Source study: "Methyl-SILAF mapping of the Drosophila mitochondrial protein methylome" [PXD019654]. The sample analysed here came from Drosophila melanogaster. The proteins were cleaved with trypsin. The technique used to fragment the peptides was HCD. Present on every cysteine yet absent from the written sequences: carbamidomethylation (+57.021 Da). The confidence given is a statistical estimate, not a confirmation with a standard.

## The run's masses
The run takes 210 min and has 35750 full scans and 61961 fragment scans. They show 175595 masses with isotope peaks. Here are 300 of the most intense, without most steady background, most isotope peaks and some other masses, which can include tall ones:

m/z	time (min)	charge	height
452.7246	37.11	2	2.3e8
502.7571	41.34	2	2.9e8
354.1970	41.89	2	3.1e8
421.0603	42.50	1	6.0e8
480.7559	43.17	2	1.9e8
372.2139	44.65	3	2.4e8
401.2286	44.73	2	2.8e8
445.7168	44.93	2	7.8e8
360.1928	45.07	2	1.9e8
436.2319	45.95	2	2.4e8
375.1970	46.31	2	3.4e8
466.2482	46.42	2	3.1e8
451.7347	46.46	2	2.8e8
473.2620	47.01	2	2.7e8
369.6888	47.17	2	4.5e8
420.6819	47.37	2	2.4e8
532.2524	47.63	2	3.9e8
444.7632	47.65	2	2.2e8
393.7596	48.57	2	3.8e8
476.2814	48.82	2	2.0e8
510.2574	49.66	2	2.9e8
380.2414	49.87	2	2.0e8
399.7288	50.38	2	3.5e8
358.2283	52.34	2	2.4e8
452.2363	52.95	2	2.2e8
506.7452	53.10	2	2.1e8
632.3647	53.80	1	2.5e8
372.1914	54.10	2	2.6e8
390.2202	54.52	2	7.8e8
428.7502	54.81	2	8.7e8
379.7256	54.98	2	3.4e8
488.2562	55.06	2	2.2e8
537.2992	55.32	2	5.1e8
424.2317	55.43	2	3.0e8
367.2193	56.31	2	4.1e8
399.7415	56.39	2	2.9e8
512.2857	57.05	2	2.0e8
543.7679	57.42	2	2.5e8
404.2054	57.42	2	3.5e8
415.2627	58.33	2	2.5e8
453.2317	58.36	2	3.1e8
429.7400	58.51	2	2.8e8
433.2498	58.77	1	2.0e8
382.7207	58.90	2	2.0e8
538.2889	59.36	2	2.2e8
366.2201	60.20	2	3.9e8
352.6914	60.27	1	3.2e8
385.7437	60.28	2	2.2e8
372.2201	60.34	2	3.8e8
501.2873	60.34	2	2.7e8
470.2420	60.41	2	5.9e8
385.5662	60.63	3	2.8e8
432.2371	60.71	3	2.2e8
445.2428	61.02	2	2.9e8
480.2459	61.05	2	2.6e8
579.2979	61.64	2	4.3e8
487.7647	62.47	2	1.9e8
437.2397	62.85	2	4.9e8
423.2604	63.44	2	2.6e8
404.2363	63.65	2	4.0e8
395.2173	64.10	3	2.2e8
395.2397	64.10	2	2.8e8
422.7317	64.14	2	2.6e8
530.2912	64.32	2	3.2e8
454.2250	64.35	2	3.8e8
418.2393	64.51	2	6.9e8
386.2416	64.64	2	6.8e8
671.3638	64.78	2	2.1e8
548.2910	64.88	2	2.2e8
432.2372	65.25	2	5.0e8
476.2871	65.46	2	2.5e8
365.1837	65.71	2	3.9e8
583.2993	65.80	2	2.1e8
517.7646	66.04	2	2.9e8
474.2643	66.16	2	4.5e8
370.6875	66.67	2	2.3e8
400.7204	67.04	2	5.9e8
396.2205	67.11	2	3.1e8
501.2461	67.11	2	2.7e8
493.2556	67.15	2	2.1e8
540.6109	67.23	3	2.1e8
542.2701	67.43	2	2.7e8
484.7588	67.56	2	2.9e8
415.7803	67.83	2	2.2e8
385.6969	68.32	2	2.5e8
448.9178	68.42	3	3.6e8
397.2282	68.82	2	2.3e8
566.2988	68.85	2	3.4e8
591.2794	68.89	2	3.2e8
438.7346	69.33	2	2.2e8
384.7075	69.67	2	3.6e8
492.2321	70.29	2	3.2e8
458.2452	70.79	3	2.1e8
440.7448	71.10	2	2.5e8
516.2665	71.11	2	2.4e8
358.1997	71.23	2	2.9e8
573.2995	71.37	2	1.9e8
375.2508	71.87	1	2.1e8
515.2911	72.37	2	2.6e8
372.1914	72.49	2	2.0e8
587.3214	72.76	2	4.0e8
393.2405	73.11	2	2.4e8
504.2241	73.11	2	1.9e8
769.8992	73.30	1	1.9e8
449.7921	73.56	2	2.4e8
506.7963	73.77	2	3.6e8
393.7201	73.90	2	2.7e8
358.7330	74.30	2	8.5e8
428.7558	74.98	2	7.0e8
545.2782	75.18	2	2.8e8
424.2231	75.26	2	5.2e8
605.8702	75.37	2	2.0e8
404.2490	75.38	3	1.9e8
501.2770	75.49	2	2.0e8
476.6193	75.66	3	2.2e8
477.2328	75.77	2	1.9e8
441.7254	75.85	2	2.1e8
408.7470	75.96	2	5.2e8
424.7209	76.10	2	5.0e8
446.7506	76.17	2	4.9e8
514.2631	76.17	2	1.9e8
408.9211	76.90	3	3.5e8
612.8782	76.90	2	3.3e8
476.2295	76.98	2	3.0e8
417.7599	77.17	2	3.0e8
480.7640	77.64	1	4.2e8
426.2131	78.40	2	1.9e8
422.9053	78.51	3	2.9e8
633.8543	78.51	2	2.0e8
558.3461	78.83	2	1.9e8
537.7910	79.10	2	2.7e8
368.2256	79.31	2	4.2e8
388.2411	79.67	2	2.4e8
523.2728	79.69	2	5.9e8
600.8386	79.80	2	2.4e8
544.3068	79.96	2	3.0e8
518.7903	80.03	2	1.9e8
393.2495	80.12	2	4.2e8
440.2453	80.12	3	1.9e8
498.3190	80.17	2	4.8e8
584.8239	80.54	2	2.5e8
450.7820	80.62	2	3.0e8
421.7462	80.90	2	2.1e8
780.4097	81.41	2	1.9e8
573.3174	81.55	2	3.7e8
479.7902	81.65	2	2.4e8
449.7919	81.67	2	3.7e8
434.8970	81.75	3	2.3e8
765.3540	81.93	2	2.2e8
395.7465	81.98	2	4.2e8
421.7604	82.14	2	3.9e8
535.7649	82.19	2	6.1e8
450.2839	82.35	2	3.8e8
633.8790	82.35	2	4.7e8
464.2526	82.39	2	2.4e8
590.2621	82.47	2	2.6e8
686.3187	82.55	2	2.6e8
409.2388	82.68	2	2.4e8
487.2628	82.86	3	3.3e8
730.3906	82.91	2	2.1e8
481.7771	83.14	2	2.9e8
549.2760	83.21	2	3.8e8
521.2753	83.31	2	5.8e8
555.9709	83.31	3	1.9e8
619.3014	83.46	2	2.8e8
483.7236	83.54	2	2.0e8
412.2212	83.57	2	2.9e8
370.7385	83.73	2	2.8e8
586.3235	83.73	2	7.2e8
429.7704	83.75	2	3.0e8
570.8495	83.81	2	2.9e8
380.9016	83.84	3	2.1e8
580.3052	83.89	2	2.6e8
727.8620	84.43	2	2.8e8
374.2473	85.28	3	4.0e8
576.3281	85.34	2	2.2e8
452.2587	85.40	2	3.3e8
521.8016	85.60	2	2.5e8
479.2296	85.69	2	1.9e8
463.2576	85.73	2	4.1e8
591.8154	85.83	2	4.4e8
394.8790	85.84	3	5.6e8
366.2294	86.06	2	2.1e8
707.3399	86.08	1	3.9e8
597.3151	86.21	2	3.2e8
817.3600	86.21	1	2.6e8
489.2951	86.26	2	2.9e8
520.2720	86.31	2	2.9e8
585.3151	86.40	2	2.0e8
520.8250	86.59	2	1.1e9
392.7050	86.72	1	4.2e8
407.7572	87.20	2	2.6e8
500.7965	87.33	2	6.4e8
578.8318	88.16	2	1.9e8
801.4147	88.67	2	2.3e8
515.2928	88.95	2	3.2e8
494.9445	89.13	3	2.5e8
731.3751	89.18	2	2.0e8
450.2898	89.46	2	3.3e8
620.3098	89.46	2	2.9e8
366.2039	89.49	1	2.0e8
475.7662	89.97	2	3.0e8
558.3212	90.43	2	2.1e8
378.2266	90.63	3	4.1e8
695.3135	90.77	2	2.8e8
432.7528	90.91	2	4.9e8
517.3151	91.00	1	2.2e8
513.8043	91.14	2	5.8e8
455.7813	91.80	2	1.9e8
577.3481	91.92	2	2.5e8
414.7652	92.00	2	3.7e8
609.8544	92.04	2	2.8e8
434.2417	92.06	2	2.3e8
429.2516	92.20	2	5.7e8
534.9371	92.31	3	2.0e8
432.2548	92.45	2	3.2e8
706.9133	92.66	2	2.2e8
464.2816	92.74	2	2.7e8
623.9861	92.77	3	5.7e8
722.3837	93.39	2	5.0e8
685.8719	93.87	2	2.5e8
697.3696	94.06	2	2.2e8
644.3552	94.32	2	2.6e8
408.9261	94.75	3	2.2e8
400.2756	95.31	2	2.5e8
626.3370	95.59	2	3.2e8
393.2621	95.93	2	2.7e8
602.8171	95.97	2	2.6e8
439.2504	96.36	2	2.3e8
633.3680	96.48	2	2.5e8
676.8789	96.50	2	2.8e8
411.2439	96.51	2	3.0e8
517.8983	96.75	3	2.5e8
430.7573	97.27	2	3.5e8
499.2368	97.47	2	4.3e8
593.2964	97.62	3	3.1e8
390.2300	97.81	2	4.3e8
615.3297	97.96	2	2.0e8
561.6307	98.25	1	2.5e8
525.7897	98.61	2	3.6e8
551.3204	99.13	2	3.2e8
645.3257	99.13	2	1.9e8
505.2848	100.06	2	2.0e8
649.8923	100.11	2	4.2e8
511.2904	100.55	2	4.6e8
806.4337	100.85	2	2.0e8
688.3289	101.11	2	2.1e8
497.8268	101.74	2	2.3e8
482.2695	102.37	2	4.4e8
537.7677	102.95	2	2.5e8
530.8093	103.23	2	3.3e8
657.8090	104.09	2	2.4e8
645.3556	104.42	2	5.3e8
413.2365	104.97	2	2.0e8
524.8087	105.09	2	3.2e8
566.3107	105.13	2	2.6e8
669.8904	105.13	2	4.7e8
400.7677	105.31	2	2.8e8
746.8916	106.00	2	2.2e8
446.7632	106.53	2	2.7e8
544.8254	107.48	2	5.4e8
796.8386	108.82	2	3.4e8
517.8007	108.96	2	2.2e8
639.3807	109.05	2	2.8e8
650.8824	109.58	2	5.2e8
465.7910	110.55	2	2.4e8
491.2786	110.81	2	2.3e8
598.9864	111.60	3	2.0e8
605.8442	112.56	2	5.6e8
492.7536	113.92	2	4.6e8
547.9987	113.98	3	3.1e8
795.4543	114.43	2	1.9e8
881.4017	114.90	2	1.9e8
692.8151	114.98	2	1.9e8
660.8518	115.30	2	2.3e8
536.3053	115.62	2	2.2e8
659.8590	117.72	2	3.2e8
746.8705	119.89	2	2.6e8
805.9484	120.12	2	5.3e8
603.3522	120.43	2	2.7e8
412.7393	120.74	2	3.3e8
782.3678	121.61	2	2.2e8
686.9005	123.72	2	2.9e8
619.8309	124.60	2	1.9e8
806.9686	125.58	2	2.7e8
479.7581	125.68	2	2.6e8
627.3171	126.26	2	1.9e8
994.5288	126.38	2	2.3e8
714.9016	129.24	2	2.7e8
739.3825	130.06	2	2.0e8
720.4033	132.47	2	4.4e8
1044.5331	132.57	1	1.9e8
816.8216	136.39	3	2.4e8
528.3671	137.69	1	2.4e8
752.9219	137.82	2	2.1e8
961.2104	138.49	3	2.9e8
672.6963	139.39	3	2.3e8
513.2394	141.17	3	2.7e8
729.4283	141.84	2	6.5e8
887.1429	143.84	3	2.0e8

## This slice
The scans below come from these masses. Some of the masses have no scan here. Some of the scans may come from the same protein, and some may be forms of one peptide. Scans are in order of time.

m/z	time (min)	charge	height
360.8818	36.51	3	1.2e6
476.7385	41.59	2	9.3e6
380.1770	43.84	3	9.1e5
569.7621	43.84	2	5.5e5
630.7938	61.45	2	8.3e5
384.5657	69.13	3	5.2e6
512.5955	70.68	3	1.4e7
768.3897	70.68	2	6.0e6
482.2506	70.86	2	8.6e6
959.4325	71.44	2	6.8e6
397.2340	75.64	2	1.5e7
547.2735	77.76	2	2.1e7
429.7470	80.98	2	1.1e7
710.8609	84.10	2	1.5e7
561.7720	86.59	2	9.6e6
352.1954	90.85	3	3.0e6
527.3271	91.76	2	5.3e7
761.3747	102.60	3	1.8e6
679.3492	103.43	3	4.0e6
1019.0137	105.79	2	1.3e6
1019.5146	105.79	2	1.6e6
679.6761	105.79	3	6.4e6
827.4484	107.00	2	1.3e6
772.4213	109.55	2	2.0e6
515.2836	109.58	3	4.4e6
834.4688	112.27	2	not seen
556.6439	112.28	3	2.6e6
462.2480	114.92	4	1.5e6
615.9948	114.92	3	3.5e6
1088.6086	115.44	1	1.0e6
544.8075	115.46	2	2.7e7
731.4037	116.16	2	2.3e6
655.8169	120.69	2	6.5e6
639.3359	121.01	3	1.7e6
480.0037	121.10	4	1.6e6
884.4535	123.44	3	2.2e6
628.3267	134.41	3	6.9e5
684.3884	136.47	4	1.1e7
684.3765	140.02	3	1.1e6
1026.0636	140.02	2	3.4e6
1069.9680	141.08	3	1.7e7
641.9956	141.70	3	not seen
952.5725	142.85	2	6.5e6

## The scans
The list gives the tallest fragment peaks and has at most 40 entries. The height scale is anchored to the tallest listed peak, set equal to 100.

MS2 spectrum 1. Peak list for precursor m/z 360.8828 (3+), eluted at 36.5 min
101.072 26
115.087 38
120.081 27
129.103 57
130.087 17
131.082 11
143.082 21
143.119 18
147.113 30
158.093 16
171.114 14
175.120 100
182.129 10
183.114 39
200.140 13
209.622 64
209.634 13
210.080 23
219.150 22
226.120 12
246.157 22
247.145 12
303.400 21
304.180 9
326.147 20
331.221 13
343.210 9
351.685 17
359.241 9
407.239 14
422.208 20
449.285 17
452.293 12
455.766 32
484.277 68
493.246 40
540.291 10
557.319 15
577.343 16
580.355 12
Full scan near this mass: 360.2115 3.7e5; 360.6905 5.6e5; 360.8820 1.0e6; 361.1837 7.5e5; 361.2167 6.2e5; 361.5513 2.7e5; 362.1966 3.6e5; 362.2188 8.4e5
Identified fragments:
* 175.120 = y(1) +R
* 331.221 = y(2) +R
* 557.319 = y(4) +PE
* 343.210 = y(5)^2 +K
* 407.239 = y(6)^2 +Q
* 455.766 = y(7)^2 +P
* 304.180 = y(7)^3
* 484.277 = y(8)^2 +G
* 171.114 = b(2) +LG
* 158.093 = y(1)-NH3
* 540.291 = y(4)-NH3
* 143.119 = a(2)
* 101.072 = immonium Q
Possible identities:
  LGPQKPERR - high, 99%

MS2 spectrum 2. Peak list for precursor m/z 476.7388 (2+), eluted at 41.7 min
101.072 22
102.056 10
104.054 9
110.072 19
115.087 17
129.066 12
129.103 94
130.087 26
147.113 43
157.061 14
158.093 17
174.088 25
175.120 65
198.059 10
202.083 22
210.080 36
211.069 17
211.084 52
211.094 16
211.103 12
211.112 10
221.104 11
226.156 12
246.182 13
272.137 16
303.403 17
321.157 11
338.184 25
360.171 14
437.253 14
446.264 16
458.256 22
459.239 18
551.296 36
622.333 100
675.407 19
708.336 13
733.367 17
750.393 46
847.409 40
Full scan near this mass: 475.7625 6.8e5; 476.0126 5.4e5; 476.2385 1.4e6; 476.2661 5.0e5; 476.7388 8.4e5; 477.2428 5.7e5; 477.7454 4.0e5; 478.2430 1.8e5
Identified fragments:
* 175.120 = y(1) +R
* 338.184 = y(2) +Y
* 437.253 = y(3) +V
* 551.296 = y(4) +N
* 622.333 = y(5) +A
* 750.393 = y(6) +Q
* 202.083 = b(2) +NS
* 158.093 = y(1)-NH3
* 321.157 = y(2)-NH3
* 733.367 = y(6)-NH3
* 174.088 = a(2)
* 101.072 = immonium Q
Possible identities:
  NSQANVYR isolated at M+1 - high, 99%

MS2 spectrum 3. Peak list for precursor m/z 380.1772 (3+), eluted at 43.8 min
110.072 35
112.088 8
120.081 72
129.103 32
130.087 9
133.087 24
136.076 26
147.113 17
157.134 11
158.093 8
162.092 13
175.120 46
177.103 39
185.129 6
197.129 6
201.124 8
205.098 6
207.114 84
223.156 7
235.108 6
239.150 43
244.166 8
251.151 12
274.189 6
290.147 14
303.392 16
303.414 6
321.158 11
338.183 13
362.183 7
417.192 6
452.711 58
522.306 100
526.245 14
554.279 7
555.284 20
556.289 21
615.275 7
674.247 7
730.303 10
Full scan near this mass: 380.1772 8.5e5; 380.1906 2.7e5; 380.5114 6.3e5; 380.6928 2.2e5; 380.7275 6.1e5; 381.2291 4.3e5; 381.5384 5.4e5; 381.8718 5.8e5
Identified fragments:
* 175.120 = y(1) +R
* 290.147 = y(2) +D
* 417.192 = y(6)^2
* 452.711 = y(7)^2 +A
* 526.245 = y(8)^2 +F
* 235.108 = b(2) +SF
* 158.093 = y(1)-NH3
* 207.114 = a(2)
* 112.088 = immonium R-NH3
* 120.081 = immonium F
Possible identities:
  SFAEREEDR - high, 99%

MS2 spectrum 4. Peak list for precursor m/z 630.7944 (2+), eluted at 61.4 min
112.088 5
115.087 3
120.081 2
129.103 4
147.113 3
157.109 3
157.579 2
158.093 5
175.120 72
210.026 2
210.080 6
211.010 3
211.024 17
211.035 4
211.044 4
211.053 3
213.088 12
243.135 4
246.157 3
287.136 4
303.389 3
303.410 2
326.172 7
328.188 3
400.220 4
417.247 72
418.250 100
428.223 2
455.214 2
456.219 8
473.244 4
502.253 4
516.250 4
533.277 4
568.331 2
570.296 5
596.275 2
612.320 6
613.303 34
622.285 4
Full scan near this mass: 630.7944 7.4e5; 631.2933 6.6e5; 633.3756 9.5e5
Identified fragments: no assignments
Possible identities: none found

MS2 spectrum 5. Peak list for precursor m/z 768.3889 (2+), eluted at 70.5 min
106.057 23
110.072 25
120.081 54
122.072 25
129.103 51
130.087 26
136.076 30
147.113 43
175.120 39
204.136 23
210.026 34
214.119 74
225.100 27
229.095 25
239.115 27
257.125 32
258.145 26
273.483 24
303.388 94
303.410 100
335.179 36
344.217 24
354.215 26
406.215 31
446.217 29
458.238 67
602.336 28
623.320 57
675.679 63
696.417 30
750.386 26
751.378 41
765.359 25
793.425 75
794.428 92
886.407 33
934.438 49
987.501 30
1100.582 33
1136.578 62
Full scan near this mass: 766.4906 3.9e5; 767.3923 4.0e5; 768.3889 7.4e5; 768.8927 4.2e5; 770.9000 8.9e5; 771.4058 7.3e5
Identified fragments:
* 147.113 = y(1) +K
* 204.136 = y(2) +G
* 335.179 = y(3) +M
* 406.215 = y(4) +A
* 602.336 = y(6) +PV
* 987.501 = y(10)
* 1100.582 = y(11) +L
* 934.438 = b(9)
* 129.103 = y(1)-H2O
* 130.087 = y(1)-NH3
* 110.072 = immonium H
Possible identities:
  NPSHLEAANPVAMGK - high, 99%

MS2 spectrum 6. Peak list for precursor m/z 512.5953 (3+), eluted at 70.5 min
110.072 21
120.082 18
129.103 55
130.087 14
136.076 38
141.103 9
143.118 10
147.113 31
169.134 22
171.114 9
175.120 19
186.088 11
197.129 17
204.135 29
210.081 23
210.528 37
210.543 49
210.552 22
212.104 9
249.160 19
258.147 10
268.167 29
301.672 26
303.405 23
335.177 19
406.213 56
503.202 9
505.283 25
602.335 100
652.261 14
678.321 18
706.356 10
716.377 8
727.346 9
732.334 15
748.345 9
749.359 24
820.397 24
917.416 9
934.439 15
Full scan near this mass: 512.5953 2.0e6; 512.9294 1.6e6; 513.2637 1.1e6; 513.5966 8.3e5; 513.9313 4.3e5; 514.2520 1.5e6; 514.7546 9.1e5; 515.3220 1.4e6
The same neutral mass as scan 5, at another charge and at about the same time. Recurring here: that scan's b(9), y(1), y(2), y(3), y(4) and y(6).
Identified fragments:
* 147.113 = y(1) +K
* 204.135 = y(2) +G
* 335.177 = y(3) +M
* 406.213 = y(4) +A
* 505.283 = y(5) +V
* 602.335 = y(6) +P
* 301.672 = y(6)^2
* 716.377 = y(7) +N
* 212.104 = b(2) +NP
* 678.321 = b(6)
* 749.359 = b(7) +A
* 820.397 = b(8) +A
* 934.439 = b(9) +N
* 129.103 = y(1)-H2O
* 130.087 = y(1)-NH3
* 732.334 = b(7)-NH3
* 917.416 = b(9)-NH3
* 143.118 = internal-VA-CO
* 169.134 = internal-PV-CO
* 171.114 = internal-VA
* 186.088 = internal-AN
* 197.129 = internal-PV
* 268.167 = internal-PVA
* 110.072 = immonium H
Possible identities:
  NPSHLEAANPVAMGK - high, 99%

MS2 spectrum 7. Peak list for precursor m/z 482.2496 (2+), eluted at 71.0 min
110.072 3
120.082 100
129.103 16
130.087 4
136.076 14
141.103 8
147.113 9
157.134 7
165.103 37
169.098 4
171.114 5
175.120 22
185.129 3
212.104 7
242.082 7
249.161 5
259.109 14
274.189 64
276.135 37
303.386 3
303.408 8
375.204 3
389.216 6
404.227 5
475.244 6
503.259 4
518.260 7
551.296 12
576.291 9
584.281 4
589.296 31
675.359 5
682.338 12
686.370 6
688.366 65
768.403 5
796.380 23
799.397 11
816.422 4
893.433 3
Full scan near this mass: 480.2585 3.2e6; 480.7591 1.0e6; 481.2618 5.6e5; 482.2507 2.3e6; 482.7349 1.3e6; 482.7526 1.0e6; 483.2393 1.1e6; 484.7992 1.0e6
Identified fragments:
* 175.120 = y(1) +R
* 274.189 = y(2) +V
* 389.216 = y(3) +D
* 518.260 = y(4) +E
* 589.296 = y(5) +A
* 688.366 = y(6) +V
* 816.422 = y(7) +Q
* 276.135 = b(2) +FQ
* 375.204 = b(3) +V
* 799.397 = y(7)-NH3
* 259.109 = b(2)-NH3
* 171.114 = internal-VA
* 120.082 = immonium F
Possible identities:
  FQVAEDVR - high, 99%

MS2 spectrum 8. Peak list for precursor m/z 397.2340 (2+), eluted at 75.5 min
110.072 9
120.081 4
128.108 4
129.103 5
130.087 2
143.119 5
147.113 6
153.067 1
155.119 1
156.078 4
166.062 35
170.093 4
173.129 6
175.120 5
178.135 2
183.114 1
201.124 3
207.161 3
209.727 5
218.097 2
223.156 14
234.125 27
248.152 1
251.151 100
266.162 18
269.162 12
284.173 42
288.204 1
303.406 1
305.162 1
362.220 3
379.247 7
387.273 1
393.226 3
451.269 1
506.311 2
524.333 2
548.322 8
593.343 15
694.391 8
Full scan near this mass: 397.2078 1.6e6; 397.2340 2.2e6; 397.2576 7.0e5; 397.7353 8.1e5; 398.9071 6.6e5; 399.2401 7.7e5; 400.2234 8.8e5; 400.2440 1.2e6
Identified fragments:
* 175.120 = y(1) +R
* 393.226 = y(3) +AF
* 506.311 = y(4) +L
* 593.343 = y(5) +S
* 694.391 = y(6) +T
* 201.124 = b(2) +VT
* 305.162 = y(2)-NH3
* 183.114 = b(2)-H2O
* 173.129 = a(2)
* 120.081 = immonium F
Possible identities:
  VTSLAFR - fairly high, 90%

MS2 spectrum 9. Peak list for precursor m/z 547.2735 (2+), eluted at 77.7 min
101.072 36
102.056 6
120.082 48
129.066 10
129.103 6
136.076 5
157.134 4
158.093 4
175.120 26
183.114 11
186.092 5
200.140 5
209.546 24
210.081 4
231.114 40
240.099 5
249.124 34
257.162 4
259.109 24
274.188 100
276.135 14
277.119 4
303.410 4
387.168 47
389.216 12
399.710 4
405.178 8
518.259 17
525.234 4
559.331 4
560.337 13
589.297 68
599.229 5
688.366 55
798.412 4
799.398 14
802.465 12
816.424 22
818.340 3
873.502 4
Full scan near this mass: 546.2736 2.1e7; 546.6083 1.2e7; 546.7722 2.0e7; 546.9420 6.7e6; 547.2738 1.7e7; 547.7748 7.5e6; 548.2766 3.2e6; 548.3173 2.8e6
Identified fragments:
* 175.120 = y(1) +R
* 274.188 = y(2) +V
* 389.216 = y(3) +D
* 518.259 = y(4) +E
* 589.297 = y(5) +A
* 688.366 = y(6) +V
* 816.424 = y(7) +Q
* 277.119 = b(2) +EF
* 405.178 = b(3) +Q
* 158.093 = y(1)-NH3
* 257.162 = y(2)-NH3
* 798.412 = y(7)-H2O
* 799.398 = y(7)-NH3
* 399.710 = y(7)-H2O^2
* 259.109 = b(2)-H2O
* 387.168 = b(3)-H2O
* 102.056 = a(1)
* 249.124 = a(2)
* 276.135 = internal-FQ
* 101.072 = immonium Q
* 120.082 = immonium F
Possible identities:
  EFQVAEDVR isolated at M+1 - high, 99%

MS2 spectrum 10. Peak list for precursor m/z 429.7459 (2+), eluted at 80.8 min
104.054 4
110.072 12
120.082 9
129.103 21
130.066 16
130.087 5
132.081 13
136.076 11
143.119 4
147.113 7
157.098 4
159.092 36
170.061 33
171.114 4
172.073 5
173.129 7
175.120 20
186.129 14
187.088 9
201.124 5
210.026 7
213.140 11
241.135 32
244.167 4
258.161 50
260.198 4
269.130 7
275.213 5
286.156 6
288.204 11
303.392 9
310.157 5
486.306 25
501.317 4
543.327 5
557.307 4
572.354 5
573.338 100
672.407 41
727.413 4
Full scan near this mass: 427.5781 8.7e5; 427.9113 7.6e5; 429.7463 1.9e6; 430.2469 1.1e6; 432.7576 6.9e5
Identified fragments:
* 175.120 = y(1) +R
* 288.204 = y(2) +L
* 486.306 = y(4) +PT
* 573.338 = y(5) +S
* 672.407 = y(6) +V
* 286.156 = b(2) +WV
* 258.161 = a(2)
* 159.092 = immonium W
Possible identities:
  WVSPTLR - high, 99%

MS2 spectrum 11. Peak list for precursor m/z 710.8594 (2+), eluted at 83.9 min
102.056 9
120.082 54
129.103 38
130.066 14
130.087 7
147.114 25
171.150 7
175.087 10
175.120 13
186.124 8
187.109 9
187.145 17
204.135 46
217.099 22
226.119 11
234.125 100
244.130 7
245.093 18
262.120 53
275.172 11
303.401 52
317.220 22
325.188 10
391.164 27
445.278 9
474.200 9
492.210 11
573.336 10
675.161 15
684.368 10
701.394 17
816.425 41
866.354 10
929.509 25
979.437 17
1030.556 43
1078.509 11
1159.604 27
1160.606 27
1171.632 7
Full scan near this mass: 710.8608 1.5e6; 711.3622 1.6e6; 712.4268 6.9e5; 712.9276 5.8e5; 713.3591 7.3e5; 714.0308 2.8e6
Identified fragments:
* 147.114 = y(1) +K
* 204.135 = y(2) +G
* 317.220 = y(3) +L
* 445.278 = y(4) +Q
* 573.336 = y(5) +Q
* 701.394 = y(6) +Q
* 816.425 = y(7) +D
* 929.509 = y(8) +L
* 1030.556 = y(9) +T
* 1159.604 = y(10) +E
* 262.120 = b(2) +NF
* 391.164 = b(3) +E
* 492.210 = b(4) +T
* 129.103 = y(1)-H2O
* 130.087 = y(1)-NH3
* 186.124 = y(2)-H2O
* 187.109 = y(2)-NH3
* 684.368 = y(6)-NH3
* 245.093 = b(2)-NH3
* 474.200 = b(4)-H2O
* 234.125 = a(2)
* 102.056 = immonium E
* 120.082 = immonium F
* 1160.606 = y(10)+i
Possible identities:
  NFETLDQQQLGK - high, 99%

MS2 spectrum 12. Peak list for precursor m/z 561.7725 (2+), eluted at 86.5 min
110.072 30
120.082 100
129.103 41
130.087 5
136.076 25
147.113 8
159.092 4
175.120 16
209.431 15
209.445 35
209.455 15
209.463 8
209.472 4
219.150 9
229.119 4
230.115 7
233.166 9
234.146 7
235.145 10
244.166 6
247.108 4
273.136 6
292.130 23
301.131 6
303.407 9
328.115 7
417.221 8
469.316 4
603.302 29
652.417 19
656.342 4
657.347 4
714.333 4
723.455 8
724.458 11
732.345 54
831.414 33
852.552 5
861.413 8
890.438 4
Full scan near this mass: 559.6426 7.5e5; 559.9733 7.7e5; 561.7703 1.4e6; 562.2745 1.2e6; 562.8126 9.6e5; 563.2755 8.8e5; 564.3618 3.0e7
Identified fragments:
* 175.120 = y(1) +R
* 417.221 = y(3) +NQ
* 603.302 = y(4) +W
* 732.345 = y(5) +E
* 831.414 = y(6) +V
* 292.130 = b(3) +SGF
* 714.333 = y(5)-H2O
* 229.119 = internal-VE
* 273.136 = internal-WN-CO
* 301.131 = internal-WN
* 120.082 = immonium F
* 159.092 = immonium W
Possible identities:
  SGFVEWNQR - high, 99%

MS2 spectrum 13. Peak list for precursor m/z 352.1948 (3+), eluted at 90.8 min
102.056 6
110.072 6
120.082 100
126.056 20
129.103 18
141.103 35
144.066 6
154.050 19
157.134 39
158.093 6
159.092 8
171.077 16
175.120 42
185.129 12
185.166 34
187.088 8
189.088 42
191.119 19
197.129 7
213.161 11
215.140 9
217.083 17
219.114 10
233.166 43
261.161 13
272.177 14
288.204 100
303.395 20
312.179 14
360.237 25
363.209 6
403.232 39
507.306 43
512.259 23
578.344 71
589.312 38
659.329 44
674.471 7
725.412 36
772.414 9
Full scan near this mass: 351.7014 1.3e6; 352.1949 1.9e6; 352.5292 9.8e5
Identified fragments:
* 175.120 = y(1) +R
* 360.237 = y(3) +GK
* 507.306 = y(4) +F
* 578.344 = y(5) +A
* 725.412 = y(6) +F
* 363.209 = y(6)^2
* 217.083 = b(2) +SE
* 158.093 = y(1)-NH3
* 189.088 = a(2)
* 102.056 = immonium E
* 120.082 = immonium F
Possible identities:
  SELFAFGKR - high, 99%

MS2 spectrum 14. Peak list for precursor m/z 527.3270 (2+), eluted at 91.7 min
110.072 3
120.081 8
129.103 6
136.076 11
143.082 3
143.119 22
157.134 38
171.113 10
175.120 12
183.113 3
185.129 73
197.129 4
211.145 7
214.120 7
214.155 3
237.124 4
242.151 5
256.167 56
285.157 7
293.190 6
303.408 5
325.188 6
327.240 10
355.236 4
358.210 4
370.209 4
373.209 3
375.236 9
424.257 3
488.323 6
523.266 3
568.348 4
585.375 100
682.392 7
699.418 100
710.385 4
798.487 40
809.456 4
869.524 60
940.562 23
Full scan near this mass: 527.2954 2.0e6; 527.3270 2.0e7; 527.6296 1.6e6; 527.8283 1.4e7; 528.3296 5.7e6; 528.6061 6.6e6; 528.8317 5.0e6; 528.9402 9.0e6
Identified fragments:
* 175.120 = y(1) +R
* 375.236 = y(3) +SI
* 488.323 = y(4) +I
* 585.375 = y(5) +P
* 293.190 = y(5)^2
* 699.418 = y(6) +N
* 798.487 = y(7) +V
* 869.524 = y(8) +A
* 940.562 = y(9) +A
* 185.129 = b(2) +LA
* 256.167 = b(3) +A
* 355.236 = b(4) +V
* 358.210 = y(3)-NH3
* 568.348 = y(5)-NH3
* 682.392 = y(6)-NH3
* 157.134 = a(2)
* 327.240 = a(4)
* 143.082 = internal-AA
* 143.119 = internal-AV-CO
* 171.113 = internal-AV
* 211.145 = internal-PI
* 214.120 = internal-VN
* 242.151 = internal-AAV
* 285.157 = internal-AVN
* 325.188 = internal-NPI
* 424.257 = internal-VNPI
Possible identities:
  LAAVNPISIR - high, 99%

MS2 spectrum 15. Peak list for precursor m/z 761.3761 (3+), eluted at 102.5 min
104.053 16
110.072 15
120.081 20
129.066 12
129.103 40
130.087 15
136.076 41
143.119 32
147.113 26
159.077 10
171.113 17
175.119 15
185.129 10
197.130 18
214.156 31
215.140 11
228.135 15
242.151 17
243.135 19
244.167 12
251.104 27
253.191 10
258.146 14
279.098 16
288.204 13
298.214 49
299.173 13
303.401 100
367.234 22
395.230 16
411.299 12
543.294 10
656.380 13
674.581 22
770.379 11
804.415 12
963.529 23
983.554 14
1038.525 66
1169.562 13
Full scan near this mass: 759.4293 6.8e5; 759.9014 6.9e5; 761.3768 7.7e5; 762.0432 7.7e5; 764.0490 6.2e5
Identified fragments:
* 147.113 = y(1) +K
* 804.415 = y(7)
* 1038.525 = y(9) +PH
* 1169.562 = y(10) +M
* 242.151 = b(2) +QL
* 299.173 = b(3) +G
* 129.103 = y(1)-H2O
* 130.087 = y(1)-NH3
* 258.146 = y(2)-H2O
* 395.230 = b(4)-NH3
* 214.156 = a(2)
* 104.053 = immonium M
* 110.072 = immonium H
Possible identities:
  QLGIEESDLQMPHNSDLVEK - fairly high, 90%

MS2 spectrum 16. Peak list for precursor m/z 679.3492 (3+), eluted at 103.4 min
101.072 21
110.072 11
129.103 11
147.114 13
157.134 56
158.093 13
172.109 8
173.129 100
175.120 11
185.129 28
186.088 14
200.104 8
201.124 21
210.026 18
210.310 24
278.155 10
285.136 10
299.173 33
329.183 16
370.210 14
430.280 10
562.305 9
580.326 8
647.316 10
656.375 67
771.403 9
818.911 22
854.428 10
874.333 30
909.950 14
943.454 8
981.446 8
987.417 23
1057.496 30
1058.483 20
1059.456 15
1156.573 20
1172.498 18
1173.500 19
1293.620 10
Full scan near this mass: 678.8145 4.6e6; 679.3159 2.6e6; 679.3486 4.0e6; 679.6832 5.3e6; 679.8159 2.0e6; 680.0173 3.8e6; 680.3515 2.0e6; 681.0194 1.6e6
Identified fragments:
* 175.120 = y(1) +R
* 430.280 = y(4) +ALA
* 656.375 = y(6) +PE
* 771.403 = y(7) +D
* 943.454 = y(9) +GD
* 1057.496 = y(10) +N
* 1156.573 = y(11) +V
* 1293.620 = y(12) +H
* 647.316 = y(12)^2
* 818.911 = y(15)^2 +PVF
* 854.428 = y(16)^2 +A
* 201.124 = b(2) +SI
* 329.183 = b(3) +Q
* 158.093 = y(1)-NH3
* 909.950 = y(17)-NH3^2
* 173.129 = a(2)
* 157.134 = internal-AL-CO
* 172.109 = internal-QA-CO
* 185.129 = internal-AL
* 200.104 = internal-QA
* 285.136 = internal-FH
* 580.326 = internal-PVFHV
* 101.072 = immonium Q
* 110.072 = immonium H
Possible identities:
  SIQAPVFHVNGDDPEALAR - high, 99%

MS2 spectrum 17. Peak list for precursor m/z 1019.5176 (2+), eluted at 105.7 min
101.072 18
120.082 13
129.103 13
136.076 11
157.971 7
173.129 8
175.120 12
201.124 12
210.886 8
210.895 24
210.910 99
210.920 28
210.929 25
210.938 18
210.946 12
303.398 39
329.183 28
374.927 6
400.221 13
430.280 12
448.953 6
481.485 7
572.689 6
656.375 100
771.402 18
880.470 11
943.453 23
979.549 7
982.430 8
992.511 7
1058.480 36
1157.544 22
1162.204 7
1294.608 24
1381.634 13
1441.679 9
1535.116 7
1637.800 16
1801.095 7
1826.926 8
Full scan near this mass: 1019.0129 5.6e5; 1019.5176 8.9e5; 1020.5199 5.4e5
Identified fragments:
* 175.120 = y(1) +R
* 430.280 = y(4) +ALA
* 656.375 = y(6) +PE
* 771.402 = y(7) +D
* 943.453 = y(9) +GD
* 1058.480 = y(10) +N[Deamidated]
* 1157.544 = y(11) +V
* 1294.608 = y(12) +H
* 1441.679 = y(13) +F
* 1637.800 = y(15) +PV
* 201.124 = b(2) +SI
* 329.183 = b(3) +Q
* 400.221 = b(4) +A
* 880.470 = b(8)
* 979.549 = b(9) +V
* 1381.634 = b(13)
* 173.129 = a(2)
* 101.072 = immonium Q
* 120.082 = immonium F
Possible identities:
  SIQAPVFHVN[Deamidated]GDDPEALAR isolated at M+1 - fairly high, 90%

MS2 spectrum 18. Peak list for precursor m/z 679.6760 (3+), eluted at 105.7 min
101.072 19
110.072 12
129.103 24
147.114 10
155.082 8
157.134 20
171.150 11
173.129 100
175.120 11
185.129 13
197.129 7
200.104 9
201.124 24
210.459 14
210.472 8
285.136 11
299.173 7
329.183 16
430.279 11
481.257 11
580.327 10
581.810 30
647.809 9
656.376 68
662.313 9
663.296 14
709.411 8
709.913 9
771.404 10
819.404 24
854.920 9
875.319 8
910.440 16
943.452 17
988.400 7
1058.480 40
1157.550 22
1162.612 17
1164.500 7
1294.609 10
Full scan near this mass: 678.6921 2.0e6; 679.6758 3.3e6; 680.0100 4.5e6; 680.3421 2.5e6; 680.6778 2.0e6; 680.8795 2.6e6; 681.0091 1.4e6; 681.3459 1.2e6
Compared with scan 16, this peptide measures about 0.98 Da heavier. Recurring here: scan 16's b(2), b(3), y(1), y(4), y(6), y(7) and y(9). Moved by the same mass, divided by the ion's charge: scan 16's y(10) to 1058.480, y(11) to 1157.550, y(12) to 1294.609, y(12)^2 to 647.809, y(15)^2 to 819.404.
Identified fragments:
* 175.120 = y(1) +R
* 430.279 = y(4) +ALA
* 656.376 = y(6) +PE
* 771.404 = y(7) +D
* 943.452 = y(9) +GD
* 1058.480 = y(10) +N[Deamidated]
* 1157.550 = y(11) +V
* 1294.609 = y(12) +H
* 647.809 = y(12)^2
* 819.404 = y(15)^2 +PVF
* 854.920 = y(16)^2 +A
* 201.124 = b(2) +SI
* 329.183 = b(3) +Q
* 910.440 = y(17)-NH3^2
* 173.129 = a(2)
* 157.134 = internal-AL-CO
* 185.129 = internal-AL
* 197.129 = internal-PV
* 200.104 = internal-QA
* 285.136 = internal-FH
* 481.257 = internal-PVFH
* 580.327 = internal-PVFHV
* 101.072 = immonium Q
* 110.072 = immonium H
Possible identities:
  SIQAPVFHVN[Deamidated]GDDPEALAR - high, 99%

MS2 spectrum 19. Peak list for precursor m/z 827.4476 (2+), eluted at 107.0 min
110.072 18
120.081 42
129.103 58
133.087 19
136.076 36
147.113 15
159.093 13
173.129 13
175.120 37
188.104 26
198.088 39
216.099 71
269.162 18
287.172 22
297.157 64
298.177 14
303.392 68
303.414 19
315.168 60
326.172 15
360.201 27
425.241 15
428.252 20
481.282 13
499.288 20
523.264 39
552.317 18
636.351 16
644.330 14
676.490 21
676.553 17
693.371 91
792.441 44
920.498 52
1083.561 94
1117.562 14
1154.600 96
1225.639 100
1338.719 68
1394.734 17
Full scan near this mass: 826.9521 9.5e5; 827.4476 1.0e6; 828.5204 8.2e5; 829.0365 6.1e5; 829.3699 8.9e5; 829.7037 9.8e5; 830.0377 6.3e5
Identified fragments:
* 175.120 = y(1) +R
* 360.201 = y(3) +AN
* 523.264 = y(4) +Y
* 636.351 = y(5) +I
* 693.371 = y(6) +G
* 792.441 = y(7) +V
* 920.498 = y(8) +Q
* 1083.561 = y(9) +Y
* 1154.600 = y(10) +A
* 1225.639 = y(11) +A
* 1338.719 = y(12) +L
* 216.099 = b(2) +NT
* 315.168 = b(3) +V
* 428.252 = b(4) +L
* 499.288 = b(5) +A
* 198.088 = b(2)-H2O
* 297.157 = b(3)-H2O
* 481.282 = b(5)-H2O
* 552.317 = b(6)-H2O
* 188.104 = a(2)
* 287.172 = a(3)
* 136.076 = immonium Y
Possible identities:
  NTVLAAYQVGIYANR isolated at M+1 - high, 99%

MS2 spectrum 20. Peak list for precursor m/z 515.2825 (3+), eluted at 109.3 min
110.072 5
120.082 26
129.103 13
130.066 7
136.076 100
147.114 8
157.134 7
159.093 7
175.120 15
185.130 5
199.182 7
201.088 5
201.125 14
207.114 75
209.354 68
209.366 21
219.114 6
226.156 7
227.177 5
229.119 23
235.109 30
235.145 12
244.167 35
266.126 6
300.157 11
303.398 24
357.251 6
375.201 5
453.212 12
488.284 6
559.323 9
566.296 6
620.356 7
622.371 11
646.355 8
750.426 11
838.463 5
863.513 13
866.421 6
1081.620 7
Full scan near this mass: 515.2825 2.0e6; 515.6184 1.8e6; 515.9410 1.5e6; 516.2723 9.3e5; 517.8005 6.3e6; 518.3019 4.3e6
Identified fragments:
* 147.114 = y(1) +K
* 244.167 = y(2) +P
* 357.251 = y(3) +L
* 622.371 = y(5) +HQ
* 750.426 = y(6) +Q
* 863.513 = y(7) +L
* 1081.620 = y(9) +AF
* 235.109 = b(2) +AY
* 129.103 = y(1)-H2O
* 226.156 = y(2)-H2O
* 207.114 = a(2)
* 201.088 = internal-EA
* 201.125 = internal-VE-CO
* 219.114 = internal-AF
* 229.119 = internal-VE
* 266.126 = internal-QH
* 300.157 = internal-VEA
* 110.072 = immonium H
* 120.082 = immonium F
* 136.076 = immonium Y
Possible identities:
  AYVEAFLQHQLPK - high, 99%

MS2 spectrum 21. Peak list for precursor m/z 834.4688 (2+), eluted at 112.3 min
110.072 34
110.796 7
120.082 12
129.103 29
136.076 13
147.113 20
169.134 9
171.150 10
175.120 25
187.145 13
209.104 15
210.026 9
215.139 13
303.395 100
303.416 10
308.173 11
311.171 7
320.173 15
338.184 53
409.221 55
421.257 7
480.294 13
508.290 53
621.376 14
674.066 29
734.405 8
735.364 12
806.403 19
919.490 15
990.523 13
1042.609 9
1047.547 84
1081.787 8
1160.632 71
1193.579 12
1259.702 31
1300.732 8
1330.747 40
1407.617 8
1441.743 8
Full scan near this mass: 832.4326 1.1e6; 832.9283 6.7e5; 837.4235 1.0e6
Identified fragments:
* 175.120 = y(1) +R
* 735.364 = y(7)
* 806.403 = y(8) +A
* 919.490 = y(9) +L
* 990.523 = y(10) +A
* 1047.547 = y(11) +G
* 1160.632 = y(12) +I
* 1259.702 = y(13) +V
* 1330.747 = y(14) +A
* 734.405 = y(15)^2 +H
* 338.184 = b(3) +SLH
* 409.221 = b(4) +A
* 508.290 = b(5) +V
* 621.376 = b(6) +I
* 320.173 = b(3)-H2O
* 480.294 = a(5)
* 209.104 = internal-HA
* 308.173 = internal-HAV
* 421.257 = internal-LHAV
* 110.072 = immonium H
Possible identities:
  SLHAVIGALASSSGIER - fairly high, 90%

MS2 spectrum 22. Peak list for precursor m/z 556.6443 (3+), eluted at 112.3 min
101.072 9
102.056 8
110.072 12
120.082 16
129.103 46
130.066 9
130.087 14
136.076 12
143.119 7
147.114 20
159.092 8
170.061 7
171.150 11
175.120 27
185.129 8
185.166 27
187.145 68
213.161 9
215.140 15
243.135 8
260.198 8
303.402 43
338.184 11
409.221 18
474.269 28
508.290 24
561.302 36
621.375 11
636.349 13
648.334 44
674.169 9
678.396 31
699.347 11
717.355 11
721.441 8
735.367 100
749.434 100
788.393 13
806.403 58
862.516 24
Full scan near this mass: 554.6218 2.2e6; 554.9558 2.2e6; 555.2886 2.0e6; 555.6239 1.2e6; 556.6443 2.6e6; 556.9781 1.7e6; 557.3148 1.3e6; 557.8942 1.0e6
The same neutral mass as scan 21, in a different charge state and at about the same time. Recurring here: that scan's b(3), b(4), b(5), b(6), y(1), y(7) and y(8).
Identified fragments:
* 175.120 = y(1) +R
* 474.269 = y(4) +GIE
* 561.302 = y(5) +S
* 648.334 = y(6) +S
* 735.367 = y(7) +S
* 806.403 = y(8) +A
* 338.184 = b(3) +SLH
* 409.221 = b(4) +A
* 508.290 = b(5) +V
* 621.375 = b(6) +I
* 678.396 = b(7) +G
* 749.434 = b(8) +A
* 862.516 = b(9) +L
* 717.355 = y(7)-H2O
* 788.393 = y(8)-H2O
* 721.441 = a(8)
* 185.129 = internal-AL
* 185.166 = internal-VI-CO
* 213.161 = internal-VI
* 215.140 = internal-IE-CO
* 243.135 = internal-IE
* 102.056 = immonium E
* 110.072 = immonium H
Possible identities:
  SLHAVIGALASSSGIER - high, 99%

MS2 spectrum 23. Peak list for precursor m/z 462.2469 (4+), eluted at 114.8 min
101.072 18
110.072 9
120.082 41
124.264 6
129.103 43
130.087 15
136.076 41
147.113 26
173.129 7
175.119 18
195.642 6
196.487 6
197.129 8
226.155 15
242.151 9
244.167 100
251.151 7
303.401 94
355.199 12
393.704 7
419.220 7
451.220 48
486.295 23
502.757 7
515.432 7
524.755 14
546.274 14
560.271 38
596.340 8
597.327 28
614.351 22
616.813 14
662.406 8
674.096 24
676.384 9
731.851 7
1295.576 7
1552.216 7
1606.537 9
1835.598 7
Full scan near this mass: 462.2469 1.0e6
Identified fragments:
* 147.113 = y(1) +K
* 244.167 = y(2) +P
* 486.295 = y(4) +LE
* 614.351 = y(5) +Q
* 393.704 = b(6)^2
* 451.220 = b(7)^2 +D
* 524.755 = b(8)^2 +F
* 560.271 = b(9)^2 +A
* 616.813 = b(10)^2 +I
* 129.103 = y(1)-H2O
* 130.087 = y(1)-NH3
* 226.155 = y(2)-H2O
* 355.199 = y(3)-H2O
* 596.340 = y(5)-H2O
* 597.327 = y(5)-NH3
* 242.151 = internal-IQ
* 101.072 = immonium Q
* 120.082 = immonium F
Possible identities:
  DNRRPFDFAIQLEPK - high, 99%

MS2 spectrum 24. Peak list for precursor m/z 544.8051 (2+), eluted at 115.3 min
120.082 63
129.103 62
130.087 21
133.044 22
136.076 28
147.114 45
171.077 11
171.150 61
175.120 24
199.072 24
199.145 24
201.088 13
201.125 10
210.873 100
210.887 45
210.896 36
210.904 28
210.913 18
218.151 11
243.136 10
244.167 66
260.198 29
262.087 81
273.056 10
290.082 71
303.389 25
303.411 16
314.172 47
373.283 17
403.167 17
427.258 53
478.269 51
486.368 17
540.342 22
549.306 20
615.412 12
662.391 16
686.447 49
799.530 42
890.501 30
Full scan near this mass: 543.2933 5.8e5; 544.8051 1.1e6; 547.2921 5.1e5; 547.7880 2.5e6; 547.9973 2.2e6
Identified fragments:
* 147.114 = y(1) +K
* 260.198 = y(2) +I
* 373.283 = y(3) +L
* 486.368 = y(4) +L
* 615.412 = y(5) +E
* 686.447 = y(6) +A
* 799.530 = y(7) +I
* 290.082 = b(2) +CE
* 403.167 = b(3) +I
* 129.103 = y(1)-H2O
* 130.087 = y(1)-NH3
* 133.044 = a(1)
* 262.087 = a(2)
* 314.172 = internal-EIA
* 427.258 = internal-IAEL
Possible identities:
  CEIAELLIK - high, 99%

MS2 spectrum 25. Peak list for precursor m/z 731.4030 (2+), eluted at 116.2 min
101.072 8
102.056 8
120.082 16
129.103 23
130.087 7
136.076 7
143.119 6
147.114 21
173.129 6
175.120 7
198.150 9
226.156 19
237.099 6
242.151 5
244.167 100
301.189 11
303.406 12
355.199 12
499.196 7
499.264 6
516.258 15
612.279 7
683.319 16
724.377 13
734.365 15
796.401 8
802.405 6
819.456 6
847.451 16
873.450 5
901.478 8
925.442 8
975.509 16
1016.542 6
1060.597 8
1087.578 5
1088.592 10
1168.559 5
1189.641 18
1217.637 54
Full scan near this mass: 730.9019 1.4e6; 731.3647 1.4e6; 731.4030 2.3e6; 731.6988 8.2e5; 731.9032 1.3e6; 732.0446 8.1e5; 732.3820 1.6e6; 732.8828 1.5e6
Identified fragments:
* 147.114 = y(1) +K
* 244.167 = y(2) +P
* 516.258 = b(4)
* 734.365 = b(6) +FA
* 847.451 = b(7) +I
* 975.509 = b(8) +Q
* 1088.592 = b(9) +L
* 1217.637 = b(10) +E
* 129.103 = y(1)-H2O
* 130.087 = y(1)-NH3
* 226.156 = y(2)-H2O
* 355.199 = y(3)-H2O
* 1189.641 = y(10)-H2O
* 819.456 = a(7)
* 1060.597 = a(9)
* 242.151 = internal-IQ
* 101.072 = immonium Q
* 102.056 = immonium E
* 120.082 = immonium F
Possible identities:
  RPFDFAIQLEPK isolated at M+1 - high, 99%

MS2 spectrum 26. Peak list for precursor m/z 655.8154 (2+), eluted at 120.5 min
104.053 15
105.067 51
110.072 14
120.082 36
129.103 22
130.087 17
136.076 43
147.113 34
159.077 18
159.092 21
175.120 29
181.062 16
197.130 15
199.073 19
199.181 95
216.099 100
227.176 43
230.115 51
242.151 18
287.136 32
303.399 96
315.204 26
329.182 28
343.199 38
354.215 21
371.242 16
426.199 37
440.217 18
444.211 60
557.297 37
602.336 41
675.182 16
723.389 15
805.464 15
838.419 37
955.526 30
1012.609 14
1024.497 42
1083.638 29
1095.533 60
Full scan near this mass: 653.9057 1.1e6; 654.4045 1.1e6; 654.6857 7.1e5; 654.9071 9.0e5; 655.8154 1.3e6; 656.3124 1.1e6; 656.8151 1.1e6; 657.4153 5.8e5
Identified fragments:
* 147.113 = y(1) +K
* 723.389 = y(6)
* 838.419 = y(7) +D
* 1024.497 = y(8) +W
* 1095.533 = y(9) +A
* 216.099 = b(2) +SQ
* 287.136 = b(3) +A
* 129.103 = y(1)-H2O
* 130.087 = y(1)-NH3
* 199.073 = b(2)-NH3
* 104.053 = immonium M
* 120.082 = immonium F
* 159.092 = immonium W
Possible identities:
  SQAWDNFMALK - high, 99%

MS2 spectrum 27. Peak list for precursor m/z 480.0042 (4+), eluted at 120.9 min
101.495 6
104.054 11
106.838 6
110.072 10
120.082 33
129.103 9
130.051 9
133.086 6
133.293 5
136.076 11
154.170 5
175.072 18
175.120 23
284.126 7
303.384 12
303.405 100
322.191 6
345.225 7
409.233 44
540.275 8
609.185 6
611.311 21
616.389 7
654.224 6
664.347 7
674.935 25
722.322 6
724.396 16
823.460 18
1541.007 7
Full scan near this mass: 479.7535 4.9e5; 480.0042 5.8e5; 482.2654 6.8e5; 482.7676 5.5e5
Identified fragments:
* 175.120 = y(1) +R
* 409.233 = y(3) +PH
* 540.275 = y(4) +M
* 611.311 = y(5) +A
* 724.396 = y(6) +L
* 823.460 = y(7) +V
* 284.126 = b(3)-H2O
* 175.072 = a(2)
* 104.054 = immonium M
* 110.072 = immonium H
Possible identities:
  DSVQANIEHVVLAMPHR isolated at M+1 - fairly high, 90%

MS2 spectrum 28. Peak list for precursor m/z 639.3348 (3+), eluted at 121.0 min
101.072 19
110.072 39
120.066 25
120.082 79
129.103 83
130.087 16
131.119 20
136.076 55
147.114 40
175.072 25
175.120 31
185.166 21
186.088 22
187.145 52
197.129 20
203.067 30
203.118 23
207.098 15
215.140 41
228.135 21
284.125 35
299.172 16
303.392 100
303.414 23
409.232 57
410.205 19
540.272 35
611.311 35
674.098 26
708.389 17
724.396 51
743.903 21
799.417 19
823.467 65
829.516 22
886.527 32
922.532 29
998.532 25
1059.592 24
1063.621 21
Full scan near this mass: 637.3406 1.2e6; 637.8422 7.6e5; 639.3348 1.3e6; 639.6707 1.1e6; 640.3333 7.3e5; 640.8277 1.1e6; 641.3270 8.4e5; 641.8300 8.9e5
Identified fragments:
* 175.120 = y(1) +R
* 409.232 = y(3) +PH
* 540.272 = y(4) +M
* 611.311 = y(5) +A
* 724.396 = y(6) +L
* 823.467 = y(7) +V
* 922.532 = y(8) +V
* 1059.592 = y(9) +H
* 708.389 = y(12)^2 +NIE
* 743.903 = y(13)^2 +A
* 203.067 = b(2) +DS
* 799.417 = y(14)-NH3^2
* 284.125 = b(3)-H2O
* 175.072 = a(2)
* 299.172 = internal-VQA
* 101.072 = immonium Q
* 110.072 = immonium H
Possible identities:
  DSVQANIEHVVLAMPHR - high, 99%

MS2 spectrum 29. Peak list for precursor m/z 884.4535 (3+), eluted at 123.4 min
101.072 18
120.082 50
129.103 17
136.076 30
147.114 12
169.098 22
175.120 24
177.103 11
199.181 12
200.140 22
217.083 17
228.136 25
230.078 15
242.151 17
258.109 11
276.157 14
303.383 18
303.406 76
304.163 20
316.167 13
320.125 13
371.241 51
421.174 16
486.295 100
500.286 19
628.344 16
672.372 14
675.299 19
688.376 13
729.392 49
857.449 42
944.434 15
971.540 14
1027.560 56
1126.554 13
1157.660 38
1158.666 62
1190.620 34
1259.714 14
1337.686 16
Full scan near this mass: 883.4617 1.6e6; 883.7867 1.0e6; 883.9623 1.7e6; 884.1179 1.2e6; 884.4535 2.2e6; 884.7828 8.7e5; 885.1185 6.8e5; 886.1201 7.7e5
Identified fragments:
* 175.120 = y(1) +R
* 371.241 = y(3) +PV
* 500.286 = y(4) +E
* 628.344 = y(5) +Q
* 729.392 = y(6) +T
* 857.449 = y(7) +Q
* 1027.560 = y(9) +GL
* 1190.620 = y(10) +Y
* 1337.686 = y(11) +F
* 944.434 = b(8)
* 316.167 = internal-PAF
* 101.072 = immonium Q
* 120.082 = immonium F
* 136.076 = immonium Y
Possible identities:
  TSQQELQELSPAFYGLQTQEPVR isolated at M+2 - fairly high, 90%

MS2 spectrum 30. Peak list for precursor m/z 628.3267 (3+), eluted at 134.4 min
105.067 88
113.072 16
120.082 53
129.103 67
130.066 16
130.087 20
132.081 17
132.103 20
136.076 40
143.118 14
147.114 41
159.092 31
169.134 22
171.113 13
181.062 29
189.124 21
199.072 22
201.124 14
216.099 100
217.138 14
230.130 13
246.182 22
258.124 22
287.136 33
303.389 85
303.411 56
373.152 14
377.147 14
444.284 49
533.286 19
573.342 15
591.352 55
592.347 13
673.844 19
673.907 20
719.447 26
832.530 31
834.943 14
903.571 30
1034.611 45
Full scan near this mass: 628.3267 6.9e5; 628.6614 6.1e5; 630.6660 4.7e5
Compared with scan 26, this peptide measures about 572.34 Da heavier. Recurring here: that scan's b(2), b(3) and y(1).
Identified fragments:
* 147.114 = y(1) +K
* 246.182 = y(2) +V
* 444.284 = y(4) +PT
* 591.352 = y(5) +F
* 719.447 = y(6) +K
* 832.530 = y(7) +L
* 903.571 = y(8) +A
* 1034.611 = y(9) +M
* 216.099 = b(2) +SQ
* 287.136 = b(3) +A
* 129.103 = y(1)-H2O
* 130.087 = y(1)-NH3
* 573.342 = y(5)-H2O
* 199.072 = b(2)-NH3
* 201.124 = internal-TV
* 230.130 = internal-AW-CO
* 258.124 = internal-AW
* 373.152 = internal-AWD
* 377.147 = internal-DNF
* 120.082 = immonium F
* 159.092 = immonium W
Possible identities:
  SQAWDNFMALKFPTVK - high, 99%

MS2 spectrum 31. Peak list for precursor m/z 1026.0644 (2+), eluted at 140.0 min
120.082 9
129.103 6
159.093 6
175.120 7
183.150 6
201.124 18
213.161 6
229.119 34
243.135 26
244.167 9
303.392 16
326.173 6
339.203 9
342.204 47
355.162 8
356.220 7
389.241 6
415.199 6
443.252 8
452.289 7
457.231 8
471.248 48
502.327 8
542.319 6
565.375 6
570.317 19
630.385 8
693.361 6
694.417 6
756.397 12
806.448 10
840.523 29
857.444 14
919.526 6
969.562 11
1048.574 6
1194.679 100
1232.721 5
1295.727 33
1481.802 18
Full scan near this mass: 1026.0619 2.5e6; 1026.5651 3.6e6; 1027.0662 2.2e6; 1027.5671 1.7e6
Identified fragments:
* 389.241 = y(3) +LEK
* 502.327 = y(4) +L
* 630.385 = y(5) +Q
* 840.523 = y(7) +PI
* 969.562 = y(8) +E
* 1194.679 = y(10) +PQ
* 1295.727 = y(11) +T
* 1481.802 = y(12) +W
* 229.119 = b(2) +DL
* 342.204 = b(3) +L
* 471.248 = b(4) +E
* 570.317 = b(5) +V
* 756.397 = b(6) +W
* 857.444 = b(7) +T
* 129.103 = y(1)-H2O
* 201.124 = a(2)
* 443.252 = a(4)
* 542.319 = a(5)
* 243.135 = internal-LE
* 339.203 = internal-PIQ
* 355.162 = internal-PQE
* 356.220 = internal-LLE
* 415.199 = internal-EVW
* 452.289 = internal-PIQL
* 565.375 = internal-PIQLL
* 693.361 = internal-PQEPIQ
* 694.417 = internal-PIQLLE
* 159.093 = immonium W
Possible identities:
  DLLEVWTPQEPIQLLEK - high, 99%

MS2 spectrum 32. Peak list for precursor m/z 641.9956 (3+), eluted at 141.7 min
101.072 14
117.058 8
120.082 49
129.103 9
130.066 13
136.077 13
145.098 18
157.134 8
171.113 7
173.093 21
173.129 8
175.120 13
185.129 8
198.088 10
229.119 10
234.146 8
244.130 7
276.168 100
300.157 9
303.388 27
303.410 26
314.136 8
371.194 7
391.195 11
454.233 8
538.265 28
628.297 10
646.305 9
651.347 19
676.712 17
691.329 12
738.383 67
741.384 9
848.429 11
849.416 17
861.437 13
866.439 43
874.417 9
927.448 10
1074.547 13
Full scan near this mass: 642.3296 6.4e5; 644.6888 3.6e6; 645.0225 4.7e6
Identified fragments:
* 175.120 = y(1) +R
* 276.168 = y(2) +T
* 391.195 = y(3) +D
* 538.265 = y(4) +F
* 651.347 = y(5) +I
* 738.383 = y(6) +S
* 866.439 = y(7) +Q
* 173.093 = b(2) +TA
* 646.305 = b(7)
* 874.417 = b(9) +LD
* 848.429 = y(7)-H2O
* 849.416 = y(7)-NH3
* 628.297 = b(7)-H2O
* 741.384 = b(8)-H2O
* 927.448 = b(10)-H2O
* 145.098 = a(2)
* 157.134 = internal-AL-CO
* 185.129 = internal-AL
* 229.119 = internal-LD
* 244.130 = internal-TAA
* 300.157 = internal-ALD
* 371.194 = internal-AALD
* 101.072 = immonium Q
* 120.082 = immonium F
Possible identities:
  TATETAALDALQSIFDTR - high, 99%

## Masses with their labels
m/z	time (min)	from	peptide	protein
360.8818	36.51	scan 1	LGPQKPERR	mRpL44
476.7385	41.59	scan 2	NSQANVYR isolated at M+1	Oadh
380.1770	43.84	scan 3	SFAEREEDR	mRpL44
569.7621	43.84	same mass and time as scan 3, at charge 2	SFAEREEDR	mRpL44
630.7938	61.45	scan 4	no label	-
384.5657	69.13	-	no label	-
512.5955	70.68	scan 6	NPSHLEAANPVAMGK	Oadh
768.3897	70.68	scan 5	NPSHLEAANPVAMGK	Oadh
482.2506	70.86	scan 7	FQVAEDVR	Oadh
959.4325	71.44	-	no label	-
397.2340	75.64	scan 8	VTSLAFR	Oadh
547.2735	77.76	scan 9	EFQVAEDVR isolated at M+1	Oadh
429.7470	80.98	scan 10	WVSPTLR	mRpL44
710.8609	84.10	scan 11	NFETLDQQQLGK	Oadh
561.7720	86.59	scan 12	SGFVEWNQR	mRpL44
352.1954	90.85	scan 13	SELFAFGKR	mRpL44
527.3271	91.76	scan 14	LAAVNPISIR	Oadh
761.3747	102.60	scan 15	QLGIEESDLQMPHNSDLVEK	mRpL44
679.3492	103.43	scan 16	SIQAPVFHVNGDDPEALAR	Oadh
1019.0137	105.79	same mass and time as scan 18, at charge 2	SIQAPVFHVN[Deamidated]GDDPEALAR	Oadh
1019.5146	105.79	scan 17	SIQAPVFHVN[Deamidated]GDDPEALAR isolated at M+1	Oadh
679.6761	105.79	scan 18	SIQAPVFHVN[Deamidated]GDDPEALAR	Oadh
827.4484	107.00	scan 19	NTVLAAYQVGIYANR isolated at M+1	mRpL44
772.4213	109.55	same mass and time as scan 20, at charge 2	AYVEAFLQHQLPK	mRpL44
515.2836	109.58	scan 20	AYVEAFLQHQLPK	mRpL44
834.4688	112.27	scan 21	SLHAVIGALASSSGIER	mRpL44
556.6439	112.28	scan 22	SLHAVIGALASSSGIER	mRpL44
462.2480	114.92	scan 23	DNRRPFDFAIQLEPK	mRpL44
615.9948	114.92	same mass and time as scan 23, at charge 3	DNRRPFDFAIQLEPK	mRpL44
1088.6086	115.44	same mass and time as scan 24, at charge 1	CEIAELLIK	Oadh
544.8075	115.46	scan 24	CEIAELLIK	Oadh
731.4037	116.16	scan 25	RPFDFAIQLEPK isolated at M+1	mRpL44
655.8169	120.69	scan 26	SQAWDNFMALK	Oadh
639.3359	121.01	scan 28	DSVQANIEHVVLAMPHR	Oadh
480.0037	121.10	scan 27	DSVQANIEHVVLAMPHR isolated at M+1	Oadh
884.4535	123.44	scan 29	TSQQELQELSPAFYGLQTQEPVR isolated at M+2	Oadh
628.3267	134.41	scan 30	SQAWDNFMALKFPTVK	Oadh
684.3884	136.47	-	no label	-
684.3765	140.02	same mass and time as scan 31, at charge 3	DLLEVWTPQEPIQLLEK	mRpL44
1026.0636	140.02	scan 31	DLLEVWTPQEPIQLLEK	mRpL44
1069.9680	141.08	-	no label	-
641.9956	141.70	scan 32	TATETAALDALQSIFDTR	mRpL44
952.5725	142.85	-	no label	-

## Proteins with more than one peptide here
- Scans 1, 3, 10, 12, 13, 15, 19, 20, 21, 22, 23, 25, 31 and 32: 13 peptides of Large ribosomal subunit protein mL44 (mRpL44, Q7K141). These scans cover residues 45-51, 60-86, 104-112, 115-134, 141-153, 200-216, 233-249, 270-284 and 297-329 of its 334 residues.
- Scans 2, 5, 6, 7, 8, 9, 11, 14, 16, 17, 18, 24, 26, 27, 28, 29 and 30: 13 peptides of Probable 2-oxoadipate dehydrogenase complex component E1 homolog (Oadh, Q9VA02). These scans cover residues 39-47, 51-58, 70-102, 151-162, 166-190, 210-226, 287-301 and 389-414 of its 919 residues.